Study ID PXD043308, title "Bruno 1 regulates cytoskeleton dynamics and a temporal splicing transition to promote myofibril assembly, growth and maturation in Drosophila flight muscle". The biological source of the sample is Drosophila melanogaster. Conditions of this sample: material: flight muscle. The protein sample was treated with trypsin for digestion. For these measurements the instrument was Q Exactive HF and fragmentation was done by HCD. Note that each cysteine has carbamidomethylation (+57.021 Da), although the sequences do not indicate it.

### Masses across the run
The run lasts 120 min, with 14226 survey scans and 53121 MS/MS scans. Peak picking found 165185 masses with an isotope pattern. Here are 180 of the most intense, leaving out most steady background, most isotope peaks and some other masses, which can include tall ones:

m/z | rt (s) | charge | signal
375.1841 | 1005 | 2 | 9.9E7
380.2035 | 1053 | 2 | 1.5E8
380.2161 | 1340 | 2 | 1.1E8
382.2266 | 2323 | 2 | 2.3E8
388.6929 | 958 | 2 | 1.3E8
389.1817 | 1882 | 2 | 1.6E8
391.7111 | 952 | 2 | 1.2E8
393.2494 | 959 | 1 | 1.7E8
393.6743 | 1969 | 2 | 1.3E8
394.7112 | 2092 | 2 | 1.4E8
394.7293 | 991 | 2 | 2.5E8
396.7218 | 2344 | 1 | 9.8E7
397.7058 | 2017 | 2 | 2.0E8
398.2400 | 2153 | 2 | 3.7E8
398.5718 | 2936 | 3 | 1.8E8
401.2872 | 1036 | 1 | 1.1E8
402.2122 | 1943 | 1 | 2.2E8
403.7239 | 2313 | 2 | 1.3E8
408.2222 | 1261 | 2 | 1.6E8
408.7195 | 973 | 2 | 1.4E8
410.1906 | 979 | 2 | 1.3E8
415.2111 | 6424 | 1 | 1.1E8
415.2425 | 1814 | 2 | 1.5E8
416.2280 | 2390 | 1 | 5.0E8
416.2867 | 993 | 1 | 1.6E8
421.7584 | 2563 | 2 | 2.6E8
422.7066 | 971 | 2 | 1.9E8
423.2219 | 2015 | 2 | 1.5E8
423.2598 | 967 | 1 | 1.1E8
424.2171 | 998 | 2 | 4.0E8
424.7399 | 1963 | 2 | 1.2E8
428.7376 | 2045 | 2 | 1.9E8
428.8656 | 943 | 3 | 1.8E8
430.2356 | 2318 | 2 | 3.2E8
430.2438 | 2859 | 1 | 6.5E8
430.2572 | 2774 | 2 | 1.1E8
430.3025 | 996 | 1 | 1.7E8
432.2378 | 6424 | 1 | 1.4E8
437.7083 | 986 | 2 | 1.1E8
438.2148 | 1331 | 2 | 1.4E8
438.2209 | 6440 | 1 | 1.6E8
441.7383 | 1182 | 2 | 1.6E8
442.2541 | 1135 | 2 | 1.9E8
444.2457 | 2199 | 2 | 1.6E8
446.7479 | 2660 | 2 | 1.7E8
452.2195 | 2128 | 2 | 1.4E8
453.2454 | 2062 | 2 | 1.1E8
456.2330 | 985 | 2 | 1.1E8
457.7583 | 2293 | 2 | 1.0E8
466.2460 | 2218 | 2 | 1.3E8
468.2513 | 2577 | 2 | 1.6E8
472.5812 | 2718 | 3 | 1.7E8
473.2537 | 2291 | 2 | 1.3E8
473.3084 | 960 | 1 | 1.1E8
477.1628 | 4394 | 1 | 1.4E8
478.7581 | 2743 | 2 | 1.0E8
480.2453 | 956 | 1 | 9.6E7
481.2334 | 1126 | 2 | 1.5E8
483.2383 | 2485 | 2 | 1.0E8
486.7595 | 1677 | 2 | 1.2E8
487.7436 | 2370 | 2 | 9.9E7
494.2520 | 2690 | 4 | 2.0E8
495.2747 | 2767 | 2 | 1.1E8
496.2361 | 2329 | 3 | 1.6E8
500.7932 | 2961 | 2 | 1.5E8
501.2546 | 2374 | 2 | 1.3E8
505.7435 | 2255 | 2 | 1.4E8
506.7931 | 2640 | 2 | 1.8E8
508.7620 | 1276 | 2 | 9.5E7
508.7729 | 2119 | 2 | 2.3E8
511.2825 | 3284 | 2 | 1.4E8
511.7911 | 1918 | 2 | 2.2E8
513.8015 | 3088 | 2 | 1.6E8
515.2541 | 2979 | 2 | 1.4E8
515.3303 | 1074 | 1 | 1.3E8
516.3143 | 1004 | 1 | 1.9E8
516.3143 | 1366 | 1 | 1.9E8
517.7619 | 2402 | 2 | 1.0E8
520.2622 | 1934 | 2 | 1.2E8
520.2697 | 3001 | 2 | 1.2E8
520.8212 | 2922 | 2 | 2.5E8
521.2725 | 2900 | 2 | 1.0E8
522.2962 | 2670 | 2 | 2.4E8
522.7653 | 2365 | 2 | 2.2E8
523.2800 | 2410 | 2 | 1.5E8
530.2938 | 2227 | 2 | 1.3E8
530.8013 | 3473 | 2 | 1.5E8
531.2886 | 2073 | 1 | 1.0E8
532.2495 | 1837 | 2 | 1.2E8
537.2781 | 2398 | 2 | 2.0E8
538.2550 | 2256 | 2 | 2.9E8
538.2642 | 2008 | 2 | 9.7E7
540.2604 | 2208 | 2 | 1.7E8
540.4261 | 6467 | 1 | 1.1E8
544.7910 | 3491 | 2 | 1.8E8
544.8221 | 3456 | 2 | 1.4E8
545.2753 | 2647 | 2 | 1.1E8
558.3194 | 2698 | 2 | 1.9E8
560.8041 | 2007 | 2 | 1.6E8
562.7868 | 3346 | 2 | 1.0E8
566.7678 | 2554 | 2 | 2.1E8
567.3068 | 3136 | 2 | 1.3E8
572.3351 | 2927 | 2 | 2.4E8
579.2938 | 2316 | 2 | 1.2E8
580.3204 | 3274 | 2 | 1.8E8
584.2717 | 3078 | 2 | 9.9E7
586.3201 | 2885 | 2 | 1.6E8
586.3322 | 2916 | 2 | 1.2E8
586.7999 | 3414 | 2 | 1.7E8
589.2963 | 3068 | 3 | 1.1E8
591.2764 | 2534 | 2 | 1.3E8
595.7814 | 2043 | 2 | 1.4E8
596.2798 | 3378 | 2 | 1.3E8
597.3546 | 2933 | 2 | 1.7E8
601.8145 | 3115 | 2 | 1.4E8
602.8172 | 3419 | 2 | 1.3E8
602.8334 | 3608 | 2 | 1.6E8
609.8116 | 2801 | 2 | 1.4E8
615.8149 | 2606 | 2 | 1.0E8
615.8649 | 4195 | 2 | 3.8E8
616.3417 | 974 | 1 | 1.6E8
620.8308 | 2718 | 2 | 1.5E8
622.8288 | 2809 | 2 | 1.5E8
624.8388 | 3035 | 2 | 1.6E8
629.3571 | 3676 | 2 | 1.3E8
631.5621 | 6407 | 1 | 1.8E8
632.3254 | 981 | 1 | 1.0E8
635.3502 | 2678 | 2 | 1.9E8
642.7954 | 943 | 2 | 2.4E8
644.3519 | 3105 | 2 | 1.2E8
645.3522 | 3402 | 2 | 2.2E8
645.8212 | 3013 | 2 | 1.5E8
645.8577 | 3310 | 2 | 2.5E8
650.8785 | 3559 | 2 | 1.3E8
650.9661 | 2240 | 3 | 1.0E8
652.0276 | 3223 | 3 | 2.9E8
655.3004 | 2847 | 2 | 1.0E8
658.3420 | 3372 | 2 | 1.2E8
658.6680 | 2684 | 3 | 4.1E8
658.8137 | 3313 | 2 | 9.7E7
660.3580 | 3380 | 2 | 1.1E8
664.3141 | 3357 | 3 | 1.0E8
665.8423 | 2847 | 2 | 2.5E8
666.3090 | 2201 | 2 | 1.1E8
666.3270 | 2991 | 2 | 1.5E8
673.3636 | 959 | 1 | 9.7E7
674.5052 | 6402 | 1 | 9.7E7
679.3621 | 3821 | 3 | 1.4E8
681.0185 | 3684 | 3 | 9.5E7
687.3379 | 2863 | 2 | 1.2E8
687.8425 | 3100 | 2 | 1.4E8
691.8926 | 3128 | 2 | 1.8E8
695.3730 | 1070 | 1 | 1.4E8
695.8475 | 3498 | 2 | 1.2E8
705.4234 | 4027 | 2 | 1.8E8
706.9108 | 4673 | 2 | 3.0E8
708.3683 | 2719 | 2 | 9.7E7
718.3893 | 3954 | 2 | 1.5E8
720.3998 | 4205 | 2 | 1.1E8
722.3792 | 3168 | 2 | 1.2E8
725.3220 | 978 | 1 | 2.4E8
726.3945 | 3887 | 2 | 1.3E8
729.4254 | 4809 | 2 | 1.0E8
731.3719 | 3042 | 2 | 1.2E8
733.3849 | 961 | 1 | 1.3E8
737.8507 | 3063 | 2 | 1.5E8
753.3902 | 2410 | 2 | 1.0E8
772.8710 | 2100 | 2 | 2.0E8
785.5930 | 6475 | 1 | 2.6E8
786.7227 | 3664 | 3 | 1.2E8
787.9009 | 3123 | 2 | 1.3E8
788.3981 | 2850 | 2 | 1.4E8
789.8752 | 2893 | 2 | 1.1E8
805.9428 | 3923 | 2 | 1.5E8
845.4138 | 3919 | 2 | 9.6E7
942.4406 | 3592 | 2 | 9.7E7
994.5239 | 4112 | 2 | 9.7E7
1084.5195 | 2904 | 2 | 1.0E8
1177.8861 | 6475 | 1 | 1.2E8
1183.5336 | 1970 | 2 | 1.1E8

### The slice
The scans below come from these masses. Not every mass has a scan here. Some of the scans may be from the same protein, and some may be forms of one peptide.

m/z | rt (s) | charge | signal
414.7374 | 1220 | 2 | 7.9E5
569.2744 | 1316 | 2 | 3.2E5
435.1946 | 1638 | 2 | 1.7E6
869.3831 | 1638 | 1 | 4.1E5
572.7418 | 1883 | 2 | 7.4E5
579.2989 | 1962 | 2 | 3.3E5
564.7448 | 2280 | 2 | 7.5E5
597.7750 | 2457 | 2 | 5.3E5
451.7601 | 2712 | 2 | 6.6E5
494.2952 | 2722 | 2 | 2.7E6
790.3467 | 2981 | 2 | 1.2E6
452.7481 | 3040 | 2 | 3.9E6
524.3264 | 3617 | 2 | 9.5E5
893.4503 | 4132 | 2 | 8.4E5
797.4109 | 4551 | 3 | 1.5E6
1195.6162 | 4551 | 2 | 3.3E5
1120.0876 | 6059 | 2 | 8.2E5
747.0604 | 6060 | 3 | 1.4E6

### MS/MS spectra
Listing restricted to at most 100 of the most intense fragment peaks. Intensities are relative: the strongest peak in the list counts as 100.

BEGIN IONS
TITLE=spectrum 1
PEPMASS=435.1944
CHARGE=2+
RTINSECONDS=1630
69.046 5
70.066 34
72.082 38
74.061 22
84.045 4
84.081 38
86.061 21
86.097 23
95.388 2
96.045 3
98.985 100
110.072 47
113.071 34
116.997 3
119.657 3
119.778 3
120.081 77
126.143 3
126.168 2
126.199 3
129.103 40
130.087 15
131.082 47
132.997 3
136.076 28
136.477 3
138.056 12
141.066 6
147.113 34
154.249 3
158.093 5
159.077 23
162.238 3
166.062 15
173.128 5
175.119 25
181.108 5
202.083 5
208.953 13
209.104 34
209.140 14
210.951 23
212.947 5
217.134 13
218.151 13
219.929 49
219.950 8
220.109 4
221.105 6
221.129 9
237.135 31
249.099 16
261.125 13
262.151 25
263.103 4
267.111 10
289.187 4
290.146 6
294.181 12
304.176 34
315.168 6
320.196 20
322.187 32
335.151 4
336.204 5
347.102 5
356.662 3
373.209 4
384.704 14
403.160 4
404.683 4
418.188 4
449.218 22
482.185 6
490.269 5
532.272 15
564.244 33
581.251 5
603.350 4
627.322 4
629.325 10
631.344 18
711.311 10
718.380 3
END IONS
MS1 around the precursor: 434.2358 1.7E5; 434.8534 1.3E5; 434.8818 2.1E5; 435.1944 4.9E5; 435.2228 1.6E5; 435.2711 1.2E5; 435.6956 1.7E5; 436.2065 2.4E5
Peptide call: GTFDCAAK (99%)
Explained peaks: immonium T at 74.061, immonium K-NH3 at 84.081, immonium F at 120.081, y(1)-H2O at 129.103, y(1)-NH3 at 130.087, a(2) at 131.082, b(2)-H2O at 141.066, y(1) at 147.113, b(2) at 159.077, y(2) at 218.151, y(3) at 289.187, internal DCA at 347.102, b(4)-H2O at 403.160, y(4) at 449.218, y(5) at 564.244, y(6) at 711.311

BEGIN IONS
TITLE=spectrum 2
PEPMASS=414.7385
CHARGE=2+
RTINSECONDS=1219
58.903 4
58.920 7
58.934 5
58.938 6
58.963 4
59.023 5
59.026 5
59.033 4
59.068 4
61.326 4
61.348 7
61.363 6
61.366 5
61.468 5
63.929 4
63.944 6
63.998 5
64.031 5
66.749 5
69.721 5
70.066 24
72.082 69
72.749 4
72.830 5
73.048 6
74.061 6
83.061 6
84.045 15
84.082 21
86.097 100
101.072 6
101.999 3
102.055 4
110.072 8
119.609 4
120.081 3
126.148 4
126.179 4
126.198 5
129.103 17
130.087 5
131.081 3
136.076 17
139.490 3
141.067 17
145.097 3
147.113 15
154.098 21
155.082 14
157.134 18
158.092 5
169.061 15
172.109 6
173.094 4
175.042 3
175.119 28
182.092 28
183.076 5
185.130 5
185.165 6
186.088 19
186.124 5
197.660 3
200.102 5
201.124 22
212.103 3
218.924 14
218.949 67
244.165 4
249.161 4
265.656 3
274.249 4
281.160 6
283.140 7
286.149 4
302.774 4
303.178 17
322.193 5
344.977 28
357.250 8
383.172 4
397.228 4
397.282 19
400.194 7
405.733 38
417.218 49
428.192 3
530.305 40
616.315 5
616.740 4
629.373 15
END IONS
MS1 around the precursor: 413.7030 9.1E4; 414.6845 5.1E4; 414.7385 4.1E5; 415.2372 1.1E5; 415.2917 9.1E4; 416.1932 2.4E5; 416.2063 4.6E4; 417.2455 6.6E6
Peptide call: QAVINQR (98%)
Explained peaks: immonium V at 72.082, immonium Q-NH3 at 84.045, immonium L/I at 86.097, a(1) at 101.072, y(1)-NH3 at 158.092, a(2) at 172.109, y(1) at 175.119, b(2)-H2O at 182.092, b(2)-NH3 at 183.076, b(2) at 200.102, y(4)++ at 265.656, b(3)-H2O at 281.160, y(2)-NH3 at 286.149, y(2) at 303.178, y(3)-NH3 at 400.194, p-H2O++ at 405.733, y(3) at 417.218, y(4) at 530.305, y(5) at 629.373

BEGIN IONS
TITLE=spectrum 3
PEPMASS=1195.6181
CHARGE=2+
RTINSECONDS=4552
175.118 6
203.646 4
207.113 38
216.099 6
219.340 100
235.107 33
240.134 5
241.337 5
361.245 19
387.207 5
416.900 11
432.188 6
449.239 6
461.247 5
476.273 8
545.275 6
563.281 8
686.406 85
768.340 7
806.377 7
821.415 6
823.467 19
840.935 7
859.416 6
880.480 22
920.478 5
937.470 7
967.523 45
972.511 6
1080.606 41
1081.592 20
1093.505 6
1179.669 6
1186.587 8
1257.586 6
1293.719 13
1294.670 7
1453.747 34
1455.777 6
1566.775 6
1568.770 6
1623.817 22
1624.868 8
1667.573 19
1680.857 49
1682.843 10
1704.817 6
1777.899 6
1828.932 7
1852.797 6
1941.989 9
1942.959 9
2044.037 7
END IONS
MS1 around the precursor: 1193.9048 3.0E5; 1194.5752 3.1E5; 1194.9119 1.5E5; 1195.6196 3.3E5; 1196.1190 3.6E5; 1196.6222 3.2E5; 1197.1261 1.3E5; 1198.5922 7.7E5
Peptide call: SFLTGGFGGICNVLSGHPLDTIK (99%)
Explained peaks: a(2) at 207.113, internal TGG at 216.099, b(2) at 235.107, y(3) at 361.245, b(4) at 449.239, y(4) at 476.273, b(6)-H2O at 545.275, b(6) at 563.281, y(6) at 686.406, b(9)-H2O at 806.377, y(7) at 823.467, y(16)++ at 840.935, y(8) at 880.480, b(10) at 937.470, y(9) at 967.523, y(10) at 1080.606, y(11) at 1179.669, y(12) at 1293.719, y(13) at 1453.747, y(16) at 1680.857, b(17) at 1704.817, y(19) at 1941.989

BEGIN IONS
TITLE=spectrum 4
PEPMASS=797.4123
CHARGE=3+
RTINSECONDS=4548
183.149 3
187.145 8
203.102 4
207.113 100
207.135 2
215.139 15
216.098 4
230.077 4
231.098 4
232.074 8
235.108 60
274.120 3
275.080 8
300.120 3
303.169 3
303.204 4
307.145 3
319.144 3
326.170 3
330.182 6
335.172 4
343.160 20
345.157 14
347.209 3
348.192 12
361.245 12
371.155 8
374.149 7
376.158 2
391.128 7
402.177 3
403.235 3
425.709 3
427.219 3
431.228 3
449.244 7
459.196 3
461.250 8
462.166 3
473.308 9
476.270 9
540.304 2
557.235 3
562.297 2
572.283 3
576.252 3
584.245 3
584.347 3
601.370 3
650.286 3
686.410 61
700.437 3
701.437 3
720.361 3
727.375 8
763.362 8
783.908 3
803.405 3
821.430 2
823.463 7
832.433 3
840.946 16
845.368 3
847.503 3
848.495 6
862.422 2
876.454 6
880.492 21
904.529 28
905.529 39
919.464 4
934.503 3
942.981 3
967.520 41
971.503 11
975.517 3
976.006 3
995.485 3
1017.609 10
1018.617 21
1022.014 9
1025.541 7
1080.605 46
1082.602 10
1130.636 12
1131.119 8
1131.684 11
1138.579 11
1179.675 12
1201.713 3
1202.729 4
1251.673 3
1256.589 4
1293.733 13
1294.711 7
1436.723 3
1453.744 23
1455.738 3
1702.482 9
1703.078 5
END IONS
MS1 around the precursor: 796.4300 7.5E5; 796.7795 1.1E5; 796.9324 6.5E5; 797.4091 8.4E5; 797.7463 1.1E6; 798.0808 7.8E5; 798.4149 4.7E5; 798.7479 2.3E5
Same neutral mass as scan 3, in a different charge state and at about the same time. The peaks in common include that scan's y(7), y(8), y(9), y(10), y(11), y(12), y(13) and y(16)++.
Peptide call: SFLTGGFGGICNVLSGHPLDTIK (99%)
Explained peaks: internal LT-CO at 187.145, a(2) at 207.113, internal LT at 215.139, internal TGG at 216.098, b(2) at 235.108, internal IC at 274.120, internal CN at 275.080, internal PLD at 326.170, b(3)-H2O at 330.182, b(3) at 348.192, y(3) at 361.245, internal CNV at 374.149, y(7)-H2O++ at 403.235, internal PLDT at 427.219, b(4)-H2O at 431.228, b(4) at 449.244, y(4) at 476.270, internal PLDTI at 540.304, y(6) at 686.410, y(13)++ at 727.375, y(14)++ at 783.908, y(7) at 823.463, y(16)-NH3++ at 832.433, y(16)++ at 840.946, y(8) at 880.492, b(10)-H2O at 919.464, y(18)++ at 942.981, y(9) at 967.520, y(19)++ at 971.503, y(20)++ at 1022.014, y(10) at 1080.605, y(11) at 1179.675, y(12) at 1293.733, y(13)-NH3 at 1436.723, y(13) at 1453.744

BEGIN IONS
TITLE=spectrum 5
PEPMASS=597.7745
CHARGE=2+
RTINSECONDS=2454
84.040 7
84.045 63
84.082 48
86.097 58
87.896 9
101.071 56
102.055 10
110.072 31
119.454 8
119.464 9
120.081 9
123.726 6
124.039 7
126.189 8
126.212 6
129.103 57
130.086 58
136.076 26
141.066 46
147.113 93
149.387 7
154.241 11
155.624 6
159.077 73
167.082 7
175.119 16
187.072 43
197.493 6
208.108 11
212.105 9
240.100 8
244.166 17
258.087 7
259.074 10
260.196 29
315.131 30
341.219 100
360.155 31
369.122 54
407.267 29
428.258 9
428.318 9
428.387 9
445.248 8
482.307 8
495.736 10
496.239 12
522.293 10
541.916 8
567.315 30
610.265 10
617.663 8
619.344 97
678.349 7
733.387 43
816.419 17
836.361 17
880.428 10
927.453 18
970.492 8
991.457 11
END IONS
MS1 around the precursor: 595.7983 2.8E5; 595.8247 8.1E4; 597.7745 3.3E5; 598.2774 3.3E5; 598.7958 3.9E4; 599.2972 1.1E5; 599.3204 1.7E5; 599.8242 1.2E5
Peptide call: GEQM(ox)NPDFIK (99%)
Explained peaks: immonium E-H2O at 84.045, immonium K-NH3 at 84.082, immonium L/I at 86.097, immonium Q at 101.071, immonium E at 102.055, immonium F at 120.081, y(1)-H2O at 129.103, y(1)-NH3 at 130.086, y(1) at 147.113, a(2) at 159.077, b(2) at 187.072, internal NP at 212.105, y(2) at 260.196, b(3) at 315.131, internal PDF at 360.155, y(3) at 407.267, y(8)-H2O++ at 495.736, y(8)-NH3++ at 496.239, y(4) at 522.293, y(5) at 619.344, y(6) at 733.387, y(7) at 880.428, y(8)-NH3 at 991.457

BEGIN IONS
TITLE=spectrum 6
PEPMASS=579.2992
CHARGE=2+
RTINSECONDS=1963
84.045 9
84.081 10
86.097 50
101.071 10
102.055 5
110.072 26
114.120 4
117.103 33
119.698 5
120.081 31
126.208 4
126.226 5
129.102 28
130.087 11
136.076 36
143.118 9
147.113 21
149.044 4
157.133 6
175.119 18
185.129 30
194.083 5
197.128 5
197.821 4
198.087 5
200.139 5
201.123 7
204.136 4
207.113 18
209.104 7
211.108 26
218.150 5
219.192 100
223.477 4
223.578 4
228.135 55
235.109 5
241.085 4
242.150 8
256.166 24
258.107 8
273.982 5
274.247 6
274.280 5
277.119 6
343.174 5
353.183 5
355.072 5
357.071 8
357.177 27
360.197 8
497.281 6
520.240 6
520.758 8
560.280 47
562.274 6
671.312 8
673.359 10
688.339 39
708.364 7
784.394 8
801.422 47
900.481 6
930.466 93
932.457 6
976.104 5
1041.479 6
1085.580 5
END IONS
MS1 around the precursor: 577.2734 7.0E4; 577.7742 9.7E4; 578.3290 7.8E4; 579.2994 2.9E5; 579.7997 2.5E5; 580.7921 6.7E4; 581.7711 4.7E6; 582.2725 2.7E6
Peptide call: VQELQAENAR (99%)
Explained peaks: immonium E-H2O at 84.045, immonium L/I at 86.097, immonium Q at 101.071, immonium E at 102.055, y(1) at 175.119, a(2) at 200.139, b(2)-NH3 at 211.108, b(2) at 228.135, internal LQ at 242.150, internal QE at 258.107, y(3)-NH3 at 343.174, b(3) at 357.177, y(3) at 360.197, y(9)-H2O++ at 520.758, y(5) at 560.280, y(6)-NH3 at 671.312, y(6) at 688.339, y(7)-NH3 at 784.394, y(7) at 801.422, y(8) at 930.466

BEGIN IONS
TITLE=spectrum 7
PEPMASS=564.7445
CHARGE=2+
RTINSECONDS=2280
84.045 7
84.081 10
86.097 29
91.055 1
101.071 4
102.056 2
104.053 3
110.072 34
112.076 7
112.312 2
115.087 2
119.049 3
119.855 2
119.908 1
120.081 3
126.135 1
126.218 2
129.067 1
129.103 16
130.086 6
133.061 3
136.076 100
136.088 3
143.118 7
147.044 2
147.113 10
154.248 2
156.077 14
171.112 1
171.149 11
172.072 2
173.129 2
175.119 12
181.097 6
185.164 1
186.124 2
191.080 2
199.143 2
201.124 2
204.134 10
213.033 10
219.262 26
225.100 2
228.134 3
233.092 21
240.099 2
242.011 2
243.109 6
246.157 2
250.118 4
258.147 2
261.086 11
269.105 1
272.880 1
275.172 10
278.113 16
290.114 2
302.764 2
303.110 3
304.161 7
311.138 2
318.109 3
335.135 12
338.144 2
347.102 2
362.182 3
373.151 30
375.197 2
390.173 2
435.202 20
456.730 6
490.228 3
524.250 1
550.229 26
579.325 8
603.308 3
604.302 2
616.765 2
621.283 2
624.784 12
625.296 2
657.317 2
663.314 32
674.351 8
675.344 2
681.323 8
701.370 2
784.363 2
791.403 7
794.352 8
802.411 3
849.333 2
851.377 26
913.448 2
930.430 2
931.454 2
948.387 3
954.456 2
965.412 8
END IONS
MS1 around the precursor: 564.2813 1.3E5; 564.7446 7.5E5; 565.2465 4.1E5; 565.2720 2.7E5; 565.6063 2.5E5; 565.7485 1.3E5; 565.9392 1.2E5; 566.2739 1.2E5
Peptide call: YNGMIDCAGK (99%)
Explained peaks: immonium K-NH3 at 84.081, immonium L/I at 86.097, internal AG-CO at 101.071, immonium M at 104.053, internal AG at 129.067, y(1)-H2O at 129.103, y(1)-NH3 at 130.086, immonium Y at 136.076, y(1) at 147.113, internal NG at 172.072, y(2)-H2O at 186.124, y(2) at 204.134, a(2) at 250.118, y(3)-NH3 at 258.147, b(2)-NH3 at 261.086, y(3) at 275.172, b(2) at 278.113, internal NGM at 303.110, b(3)-NH3 at 318.109, b(3) at 335.135, internal DCA at 347.102, y(4) at 435.202, y(5) at 550.229, y(6) at 663.314, y(7) at 794.352, y(8) at 851.377, y(9)-NH3 at 948.387, y(9) at 965.412

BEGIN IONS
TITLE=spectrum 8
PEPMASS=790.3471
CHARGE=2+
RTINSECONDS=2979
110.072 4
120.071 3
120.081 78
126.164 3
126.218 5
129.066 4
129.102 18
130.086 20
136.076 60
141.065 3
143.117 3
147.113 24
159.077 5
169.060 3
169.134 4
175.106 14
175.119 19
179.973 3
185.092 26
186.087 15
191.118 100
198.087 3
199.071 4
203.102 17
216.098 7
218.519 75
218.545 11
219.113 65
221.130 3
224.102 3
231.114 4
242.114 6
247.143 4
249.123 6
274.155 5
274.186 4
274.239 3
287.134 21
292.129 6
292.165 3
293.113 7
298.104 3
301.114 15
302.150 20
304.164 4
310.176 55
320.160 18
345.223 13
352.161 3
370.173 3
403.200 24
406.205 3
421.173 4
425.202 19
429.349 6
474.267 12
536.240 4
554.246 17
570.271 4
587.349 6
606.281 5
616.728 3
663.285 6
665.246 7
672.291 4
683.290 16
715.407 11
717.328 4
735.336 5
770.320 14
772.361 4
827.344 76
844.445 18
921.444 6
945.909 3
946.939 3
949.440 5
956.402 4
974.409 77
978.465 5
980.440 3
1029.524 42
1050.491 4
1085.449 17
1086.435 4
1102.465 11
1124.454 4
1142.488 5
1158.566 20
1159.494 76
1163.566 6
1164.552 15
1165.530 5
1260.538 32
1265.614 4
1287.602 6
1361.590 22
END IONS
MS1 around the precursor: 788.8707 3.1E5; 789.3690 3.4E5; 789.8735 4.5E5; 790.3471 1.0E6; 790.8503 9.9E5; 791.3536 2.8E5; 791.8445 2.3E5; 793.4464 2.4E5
Peptide call: AFTTGQFGSEEDYK (99%)
Explained peaks: immonium F at 120.081, y(1)-H2O at 129.102, y(1)-NH3 at 130.086, immonium Y at 136.076, internal TG-H2O at 141.065, y(1) at 147.113, internal TG at 159.077, internal TT-CO at 175.106, internal TT-H2O at 185.092, internal GQ at 186.087, a(2) at 191.118, internal TT at 203.102, b(2) at 219.113, internal FT-CO at 221.130, internal FT-H2O at 231.114, internal FT at 249.123, internal TGQ at 287.134, a(3) at 292.165, b(3)-H2O at 302.150, y(2) at 310.176, b(3) at 320.160, b(4)-H2O at 403.200, y(3) at 425.202, y(4)-H2O at 536.240, y(4) at 554.246, b(6) at 606.281, y(12)-H2O++ at 672.291, y(5) at 683.290, y(6) at 770.320, y(7) at 827.344, y(8)-H2O at 956.402, y(8) at 974.409, y(9)-NH3 at 1085.449, y(9) at 1102.465, y(10) at 1159.494, y(11) at 1260.538, y(12) at 1361.590
Likely also present: GAYEEGQEQLEAVR [z=2] - b(2) at 129.066, y(1) at 175.119, y(2) at 274.186, b(3) at 292.129, y(3) at 345.223, b(4) at 421.173, y(4) at 474.267, y(5) at 587.349, y(6) at 715.407

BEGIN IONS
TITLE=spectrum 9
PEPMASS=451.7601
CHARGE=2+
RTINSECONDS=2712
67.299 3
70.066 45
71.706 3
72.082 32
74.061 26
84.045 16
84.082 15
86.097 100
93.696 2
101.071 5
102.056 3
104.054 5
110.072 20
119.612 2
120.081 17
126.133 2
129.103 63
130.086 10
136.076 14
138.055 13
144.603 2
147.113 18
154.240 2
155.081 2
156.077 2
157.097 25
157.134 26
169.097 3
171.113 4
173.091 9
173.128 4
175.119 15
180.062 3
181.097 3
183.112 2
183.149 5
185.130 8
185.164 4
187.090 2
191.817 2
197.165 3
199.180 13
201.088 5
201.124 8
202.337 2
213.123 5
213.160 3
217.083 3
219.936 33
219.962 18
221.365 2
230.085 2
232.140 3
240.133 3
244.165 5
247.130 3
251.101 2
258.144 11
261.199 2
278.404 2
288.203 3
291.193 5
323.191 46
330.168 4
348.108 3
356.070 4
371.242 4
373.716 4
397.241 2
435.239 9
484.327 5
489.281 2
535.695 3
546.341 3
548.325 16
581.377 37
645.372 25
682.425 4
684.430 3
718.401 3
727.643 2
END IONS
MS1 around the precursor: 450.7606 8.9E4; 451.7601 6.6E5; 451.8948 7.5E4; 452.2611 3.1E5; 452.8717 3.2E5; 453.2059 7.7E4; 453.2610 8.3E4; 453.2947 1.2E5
Peptide call: GVTPIM(ox)LR (99%)
Explained peaks: immonium P at 70.066, immonium V at 72.082, immonium T at 74.061, immonium L/I at 86.097, immonium M at 104.054, a(2) at 129.103, b(2) at 157.097, internal VT-CO at 173.128, y(1) at 175.119, internal VT-H2O at 183.112, internal VT at 201.124, b(3)-H2O at 240.133, b(3) at 258.144, y(2) at 288.203, y(5)-CH4SO++ at 291.193, y(5)++ at 323.191, y(3)-CH4SO at 371.242, y(6)++ at 373.716, y(3) at 435.239, y(4)-CH4SO at 484.327, y(4) at 548.325, y(5)-CH4SO at 581.377, y(5) at 645.372, y(6)-CH4SO at 682.425

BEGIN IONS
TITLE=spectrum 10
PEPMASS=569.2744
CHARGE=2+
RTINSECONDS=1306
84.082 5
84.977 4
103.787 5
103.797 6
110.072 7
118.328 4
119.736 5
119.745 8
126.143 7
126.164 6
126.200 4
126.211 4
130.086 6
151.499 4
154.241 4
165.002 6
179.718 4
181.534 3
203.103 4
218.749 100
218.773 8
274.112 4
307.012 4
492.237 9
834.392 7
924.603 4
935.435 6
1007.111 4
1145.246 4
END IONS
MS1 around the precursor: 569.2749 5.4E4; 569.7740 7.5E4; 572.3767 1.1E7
Peptide call: TTTENVSTER (90%)
Explained peaks: b(2) at 203.103, y(4) at 492.237, b(8) at 834.392, y(8) at 935.435

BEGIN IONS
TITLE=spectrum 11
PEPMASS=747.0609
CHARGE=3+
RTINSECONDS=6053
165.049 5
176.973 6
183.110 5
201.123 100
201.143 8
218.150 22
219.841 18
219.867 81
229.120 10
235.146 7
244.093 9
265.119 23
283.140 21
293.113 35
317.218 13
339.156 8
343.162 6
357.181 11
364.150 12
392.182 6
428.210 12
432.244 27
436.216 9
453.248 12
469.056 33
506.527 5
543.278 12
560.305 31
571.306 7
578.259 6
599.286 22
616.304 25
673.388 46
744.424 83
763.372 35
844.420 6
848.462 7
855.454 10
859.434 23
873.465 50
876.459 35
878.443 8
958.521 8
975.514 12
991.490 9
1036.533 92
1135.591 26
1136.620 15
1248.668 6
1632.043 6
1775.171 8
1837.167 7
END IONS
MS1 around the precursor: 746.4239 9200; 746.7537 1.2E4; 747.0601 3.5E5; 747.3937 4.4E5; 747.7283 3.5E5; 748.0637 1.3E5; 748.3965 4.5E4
Peptide call: DLPANGLYFLVYEALQDVAK (99%)
Explained peaks: a(2) at 201.123, y(2) at 218.150, b(2) at 229.120, internal QD at 244.093, internal YE-CO at 265.119, internal PAN at 283.140, internal YE at 293.113, y(3) at 317.218, internal QDV at 343.162, internal YEA at 364.150, internal VYE at 392.182, y(4) at 432.244, internal PANGL at 453.248, y(5)-NH3 at 543.278, y(5) at 560.305, y(6) at 673.388, y(7) at 744.424, b(8) at 844.420, y(8)-H2O at 855.454, y(8) at 873.465, b(9) at 991.490, y(9) at 1036.533, y(10) at 1135.591

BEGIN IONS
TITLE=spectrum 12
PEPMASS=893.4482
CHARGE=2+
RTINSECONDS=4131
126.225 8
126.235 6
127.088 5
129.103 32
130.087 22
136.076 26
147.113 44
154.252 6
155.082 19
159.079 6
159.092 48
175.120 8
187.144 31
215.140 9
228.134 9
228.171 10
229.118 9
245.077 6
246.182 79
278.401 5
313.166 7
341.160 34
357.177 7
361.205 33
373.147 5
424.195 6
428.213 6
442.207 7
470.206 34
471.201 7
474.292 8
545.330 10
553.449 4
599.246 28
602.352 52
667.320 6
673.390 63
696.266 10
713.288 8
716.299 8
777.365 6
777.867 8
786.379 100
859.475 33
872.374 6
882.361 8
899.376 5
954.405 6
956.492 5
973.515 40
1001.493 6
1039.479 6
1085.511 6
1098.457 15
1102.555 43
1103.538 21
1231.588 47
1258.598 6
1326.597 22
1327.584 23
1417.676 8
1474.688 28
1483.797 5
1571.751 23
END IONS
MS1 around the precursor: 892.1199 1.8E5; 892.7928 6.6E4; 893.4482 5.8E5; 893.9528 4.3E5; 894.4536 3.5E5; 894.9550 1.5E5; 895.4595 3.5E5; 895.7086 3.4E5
Peptide call: ITPGWEENWAGALDVK (99%)
Explained peaks: internal PG-CO at 127.088, y(1)-H2O at 129.103, y(1)-NH3 at 130.087, y(1) at 147.113, internal PG at 155.082, immonium W at 159.092, a(2) at 187.144, b(2) at 215.140, y(2)-H2O at 228.171, internal LD at 229.118, y(2) at 246.182, internal PGW at 341.160, internal GALD at 357.177, y(3) at 361.205, internal TPGW at 442.207, internal PGWE at 470.206, y(4) at 474.292, y(5) at 545.330, internal PGWEE at 599.246, y(6) at 602.352, y(7) at 673.390, internal PGWEEN at 713.288, y(14)-NH3++ at 777.867, y(14)++ at 786.379, y(8) at 859.475, y(9)-NH3 at 956.492, y(9) at 973.515, y(10) at 1102.555, y(11) at 1231.588, y(12) at 1417.676, y(13) at 1474.688, y(14) at 1571.751

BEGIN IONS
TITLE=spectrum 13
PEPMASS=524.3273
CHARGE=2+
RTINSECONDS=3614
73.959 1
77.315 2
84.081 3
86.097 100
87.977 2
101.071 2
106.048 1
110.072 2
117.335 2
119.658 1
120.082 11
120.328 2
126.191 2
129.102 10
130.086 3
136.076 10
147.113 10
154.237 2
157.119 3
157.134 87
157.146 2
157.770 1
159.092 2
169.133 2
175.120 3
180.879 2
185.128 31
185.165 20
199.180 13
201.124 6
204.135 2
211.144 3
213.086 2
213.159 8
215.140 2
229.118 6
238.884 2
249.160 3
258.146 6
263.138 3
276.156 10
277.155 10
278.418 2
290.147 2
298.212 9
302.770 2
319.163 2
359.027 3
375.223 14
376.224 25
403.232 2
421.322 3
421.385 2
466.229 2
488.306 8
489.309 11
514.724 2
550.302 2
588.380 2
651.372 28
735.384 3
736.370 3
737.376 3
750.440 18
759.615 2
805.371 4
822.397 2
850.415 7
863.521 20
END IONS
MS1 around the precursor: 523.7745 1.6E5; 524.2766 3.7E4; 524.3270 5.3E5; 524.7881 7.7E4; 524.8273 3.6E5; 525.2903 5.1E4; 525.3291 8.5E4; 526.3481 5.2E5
Peptide call: AILVYLVEK (99%)
Explained peaks: immonium K-NH3 at 84.081, immonium L/I at 86.097, y(1)-H2O at 129.102, y(1)-NH3 at 130.086, immonium Y at 136.076, y(1) at 147.113, a(2) at 157.134, b(2) at 185.128, internal LV-CO at 185.165, internal VE-CO at 201.124, internal LV at 213.159, internal VE at 229.118, internal YL-CO at 249.160, y(2)-H2O at 258.146, internal VY at 263.138, y(2) at 276.156, internal YL at 277.155, b(3) at 298.212, y(3) at 375.223, internal LVY at 376.224, y(4) at 488.306, internal ILVY at 489.309, y(5) at 651.372, y(6) at 750.440, y(7) at 863.521

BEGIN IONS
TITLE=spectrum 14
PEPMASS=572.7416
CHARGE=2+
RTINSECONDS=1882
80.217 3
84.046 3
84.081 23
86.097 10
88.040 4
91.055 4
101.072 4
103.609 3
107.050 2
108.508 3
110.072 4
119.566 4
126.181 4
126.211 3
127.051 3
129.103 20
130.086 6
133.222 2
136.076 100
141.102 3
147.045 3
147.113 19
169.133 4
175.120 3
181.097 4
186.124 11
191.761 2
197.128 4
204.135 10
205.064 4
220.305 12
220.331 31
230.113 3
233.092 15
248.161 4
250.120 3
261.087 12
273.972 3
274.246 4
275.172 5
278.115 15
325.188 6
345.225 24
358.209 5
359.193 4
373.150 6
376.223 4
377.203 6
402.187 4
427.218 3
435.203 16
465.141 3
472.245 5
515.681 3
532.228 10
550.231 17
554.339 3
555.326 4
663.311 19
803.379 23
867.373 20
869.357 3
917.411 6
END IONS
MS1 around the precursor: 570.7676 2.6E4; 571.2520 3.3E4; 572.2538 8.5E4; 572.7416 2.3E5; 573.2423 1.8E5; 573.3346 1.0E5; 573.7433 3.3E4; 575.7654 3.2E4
Relative to scan 7, the neutral mass is about 15.99 Da heavier. Recurring here: that scan's b(2), y(1), y(2), y(3), y(4), y(5) and y(6). Moved by the same mass: scan 7's y(8) to 867.373.
Peptide call: YNGM(ox)IDCAGK (99%)
Explained peaks: immonium K-NH3 at 84.081, immonium L/I at 86.097, immonium D at 88.040, y(1)-H2O at 129.103, y(1)-NH3 at 130.086, immonium Y at 136.076, y(1) at 147.113, y(2)-H2O at 186.124, y(2) at 204.135, internal GM(ox) at 205.064, a(2) at 250.120, b(2)-NH3 at 261.087, y(3) at 275.172, b(2) at 278.115, y(4) at 435.203, b(4)-NH3 at 465.141, y(5) at 550.231, y(6) at 663.311, y(8)-CH4SO at 803.379, y(8) at 867.373

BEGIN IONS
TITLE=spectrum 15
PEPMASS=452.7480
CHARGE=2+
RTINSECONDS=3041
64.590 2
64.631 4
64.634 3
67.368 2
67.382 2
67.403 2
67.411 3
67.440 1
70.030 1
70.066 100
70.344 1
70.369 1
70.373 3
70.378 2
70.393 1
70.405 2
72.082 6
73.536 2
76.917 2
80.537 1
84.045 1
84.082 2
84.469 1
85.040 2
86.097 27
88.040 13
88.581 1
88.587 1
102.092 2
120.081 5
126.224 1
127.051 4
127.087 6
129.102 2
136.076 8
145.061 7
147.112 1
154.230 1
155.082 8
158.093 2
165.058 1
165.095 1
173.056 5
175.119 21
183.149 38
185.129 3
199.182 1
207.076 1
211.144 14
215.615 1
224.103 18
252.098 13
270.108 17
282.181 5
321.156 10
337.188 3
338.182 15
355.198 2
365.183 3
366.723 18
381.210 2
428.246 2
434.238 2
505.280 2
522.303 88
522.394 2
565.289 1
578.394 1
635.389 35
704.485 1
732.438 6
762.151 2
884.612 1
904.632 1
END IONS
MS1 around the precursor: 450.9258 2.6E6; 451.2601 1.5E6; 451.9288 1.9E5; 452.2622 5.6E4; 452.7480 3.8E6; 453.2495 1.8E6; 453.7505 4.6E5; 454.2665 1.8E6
Peptide call: DGPLALYR (99%)
Explained peaks: immonium P at 70.066, immonium L/I at 86.097, a(1) at 88.040, internal GP-CO at 127.087, immonium Y at 136.076, a(2) at 145.061, internal GP at 155.082, y(1)-NH3 at 158.093, b(2) at 173.056, y(1) at 175.119, internal PL-CO at 183.149, internal LA at 185.129, internal PL at 211.144, b(3)-H2O at 252.098, b(3) at 270.108, internal PLA at 282.181, y(2)-NH3 at 321.156, y(2) at 338.182, b(4)-H2O at 365.183, y(6)++ at 366.723, y(3)-NH3 at 434.238, y(4)-NH3 at 505.280, y(4) at 522.303, y(5) at 635.389, y(6) at 732.438

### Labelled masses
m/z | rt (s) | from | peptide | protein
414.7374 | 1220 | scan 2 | QAVINQR | GstD3
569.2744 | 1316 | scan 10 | TTTENVSTER | colt
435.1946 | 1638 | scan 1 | GTFDCAAK | colt
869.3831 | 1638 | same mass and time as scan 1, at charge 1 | GTFDCAAK | colt
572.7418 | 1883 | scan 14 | YNGM(ox)IDCAGK | colt
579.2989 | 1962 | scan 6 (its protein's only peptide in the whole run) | VQELQAENAR | EG:63B12.7 (rests on one peptide)
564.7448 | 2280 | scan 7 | YNGMIDCAGK | colt
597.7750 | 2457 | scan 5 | GEQM(ox)NPDFIK | GstD3
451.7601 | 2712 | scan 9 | GVTPIM(ox)LR | colt
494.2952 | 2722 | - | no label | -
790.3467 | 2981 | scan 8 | AFTTGQFGSEEDYK | GstD3
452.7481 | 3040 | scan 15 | DGPLALYR | colt
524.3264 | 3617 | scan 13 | AILVYLVEK | GstD3
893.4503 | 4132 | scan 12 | ITPGWEENWAGALDVK | GstD3
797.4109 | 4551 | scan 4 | SFLTGGFGGICNVLSGHPLDTIK | colt
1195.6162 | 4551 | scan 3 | SFLTGGFGGICNVLSGHPLDTIK | colt
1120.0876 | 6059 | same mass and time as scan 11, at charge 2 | DLPANGLYFLVYEALQDVAK | colt
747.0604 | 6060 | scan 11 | DLPANGLYFLVYEALQDVAK | colt

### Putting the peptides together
- Scans 1, 3, 4, 7, 9, 10, 11, 14 and 15: 7 peptides of Congested-like trachea protein (colt, Q9VQG4). These scans cover residues 2-11, 18-40, 59-66, 155-164, 185-204 and 265-280 of its 306 residues.
- Scans 2, 5, 8, 12 and 13: 5 peptides of Inactive glutathione S-transferase D3 (GstD3, Q9VG97). These scans cover residues 20-29, 51-59, 74-80, 99-112 and 173-188 of its 199 residues.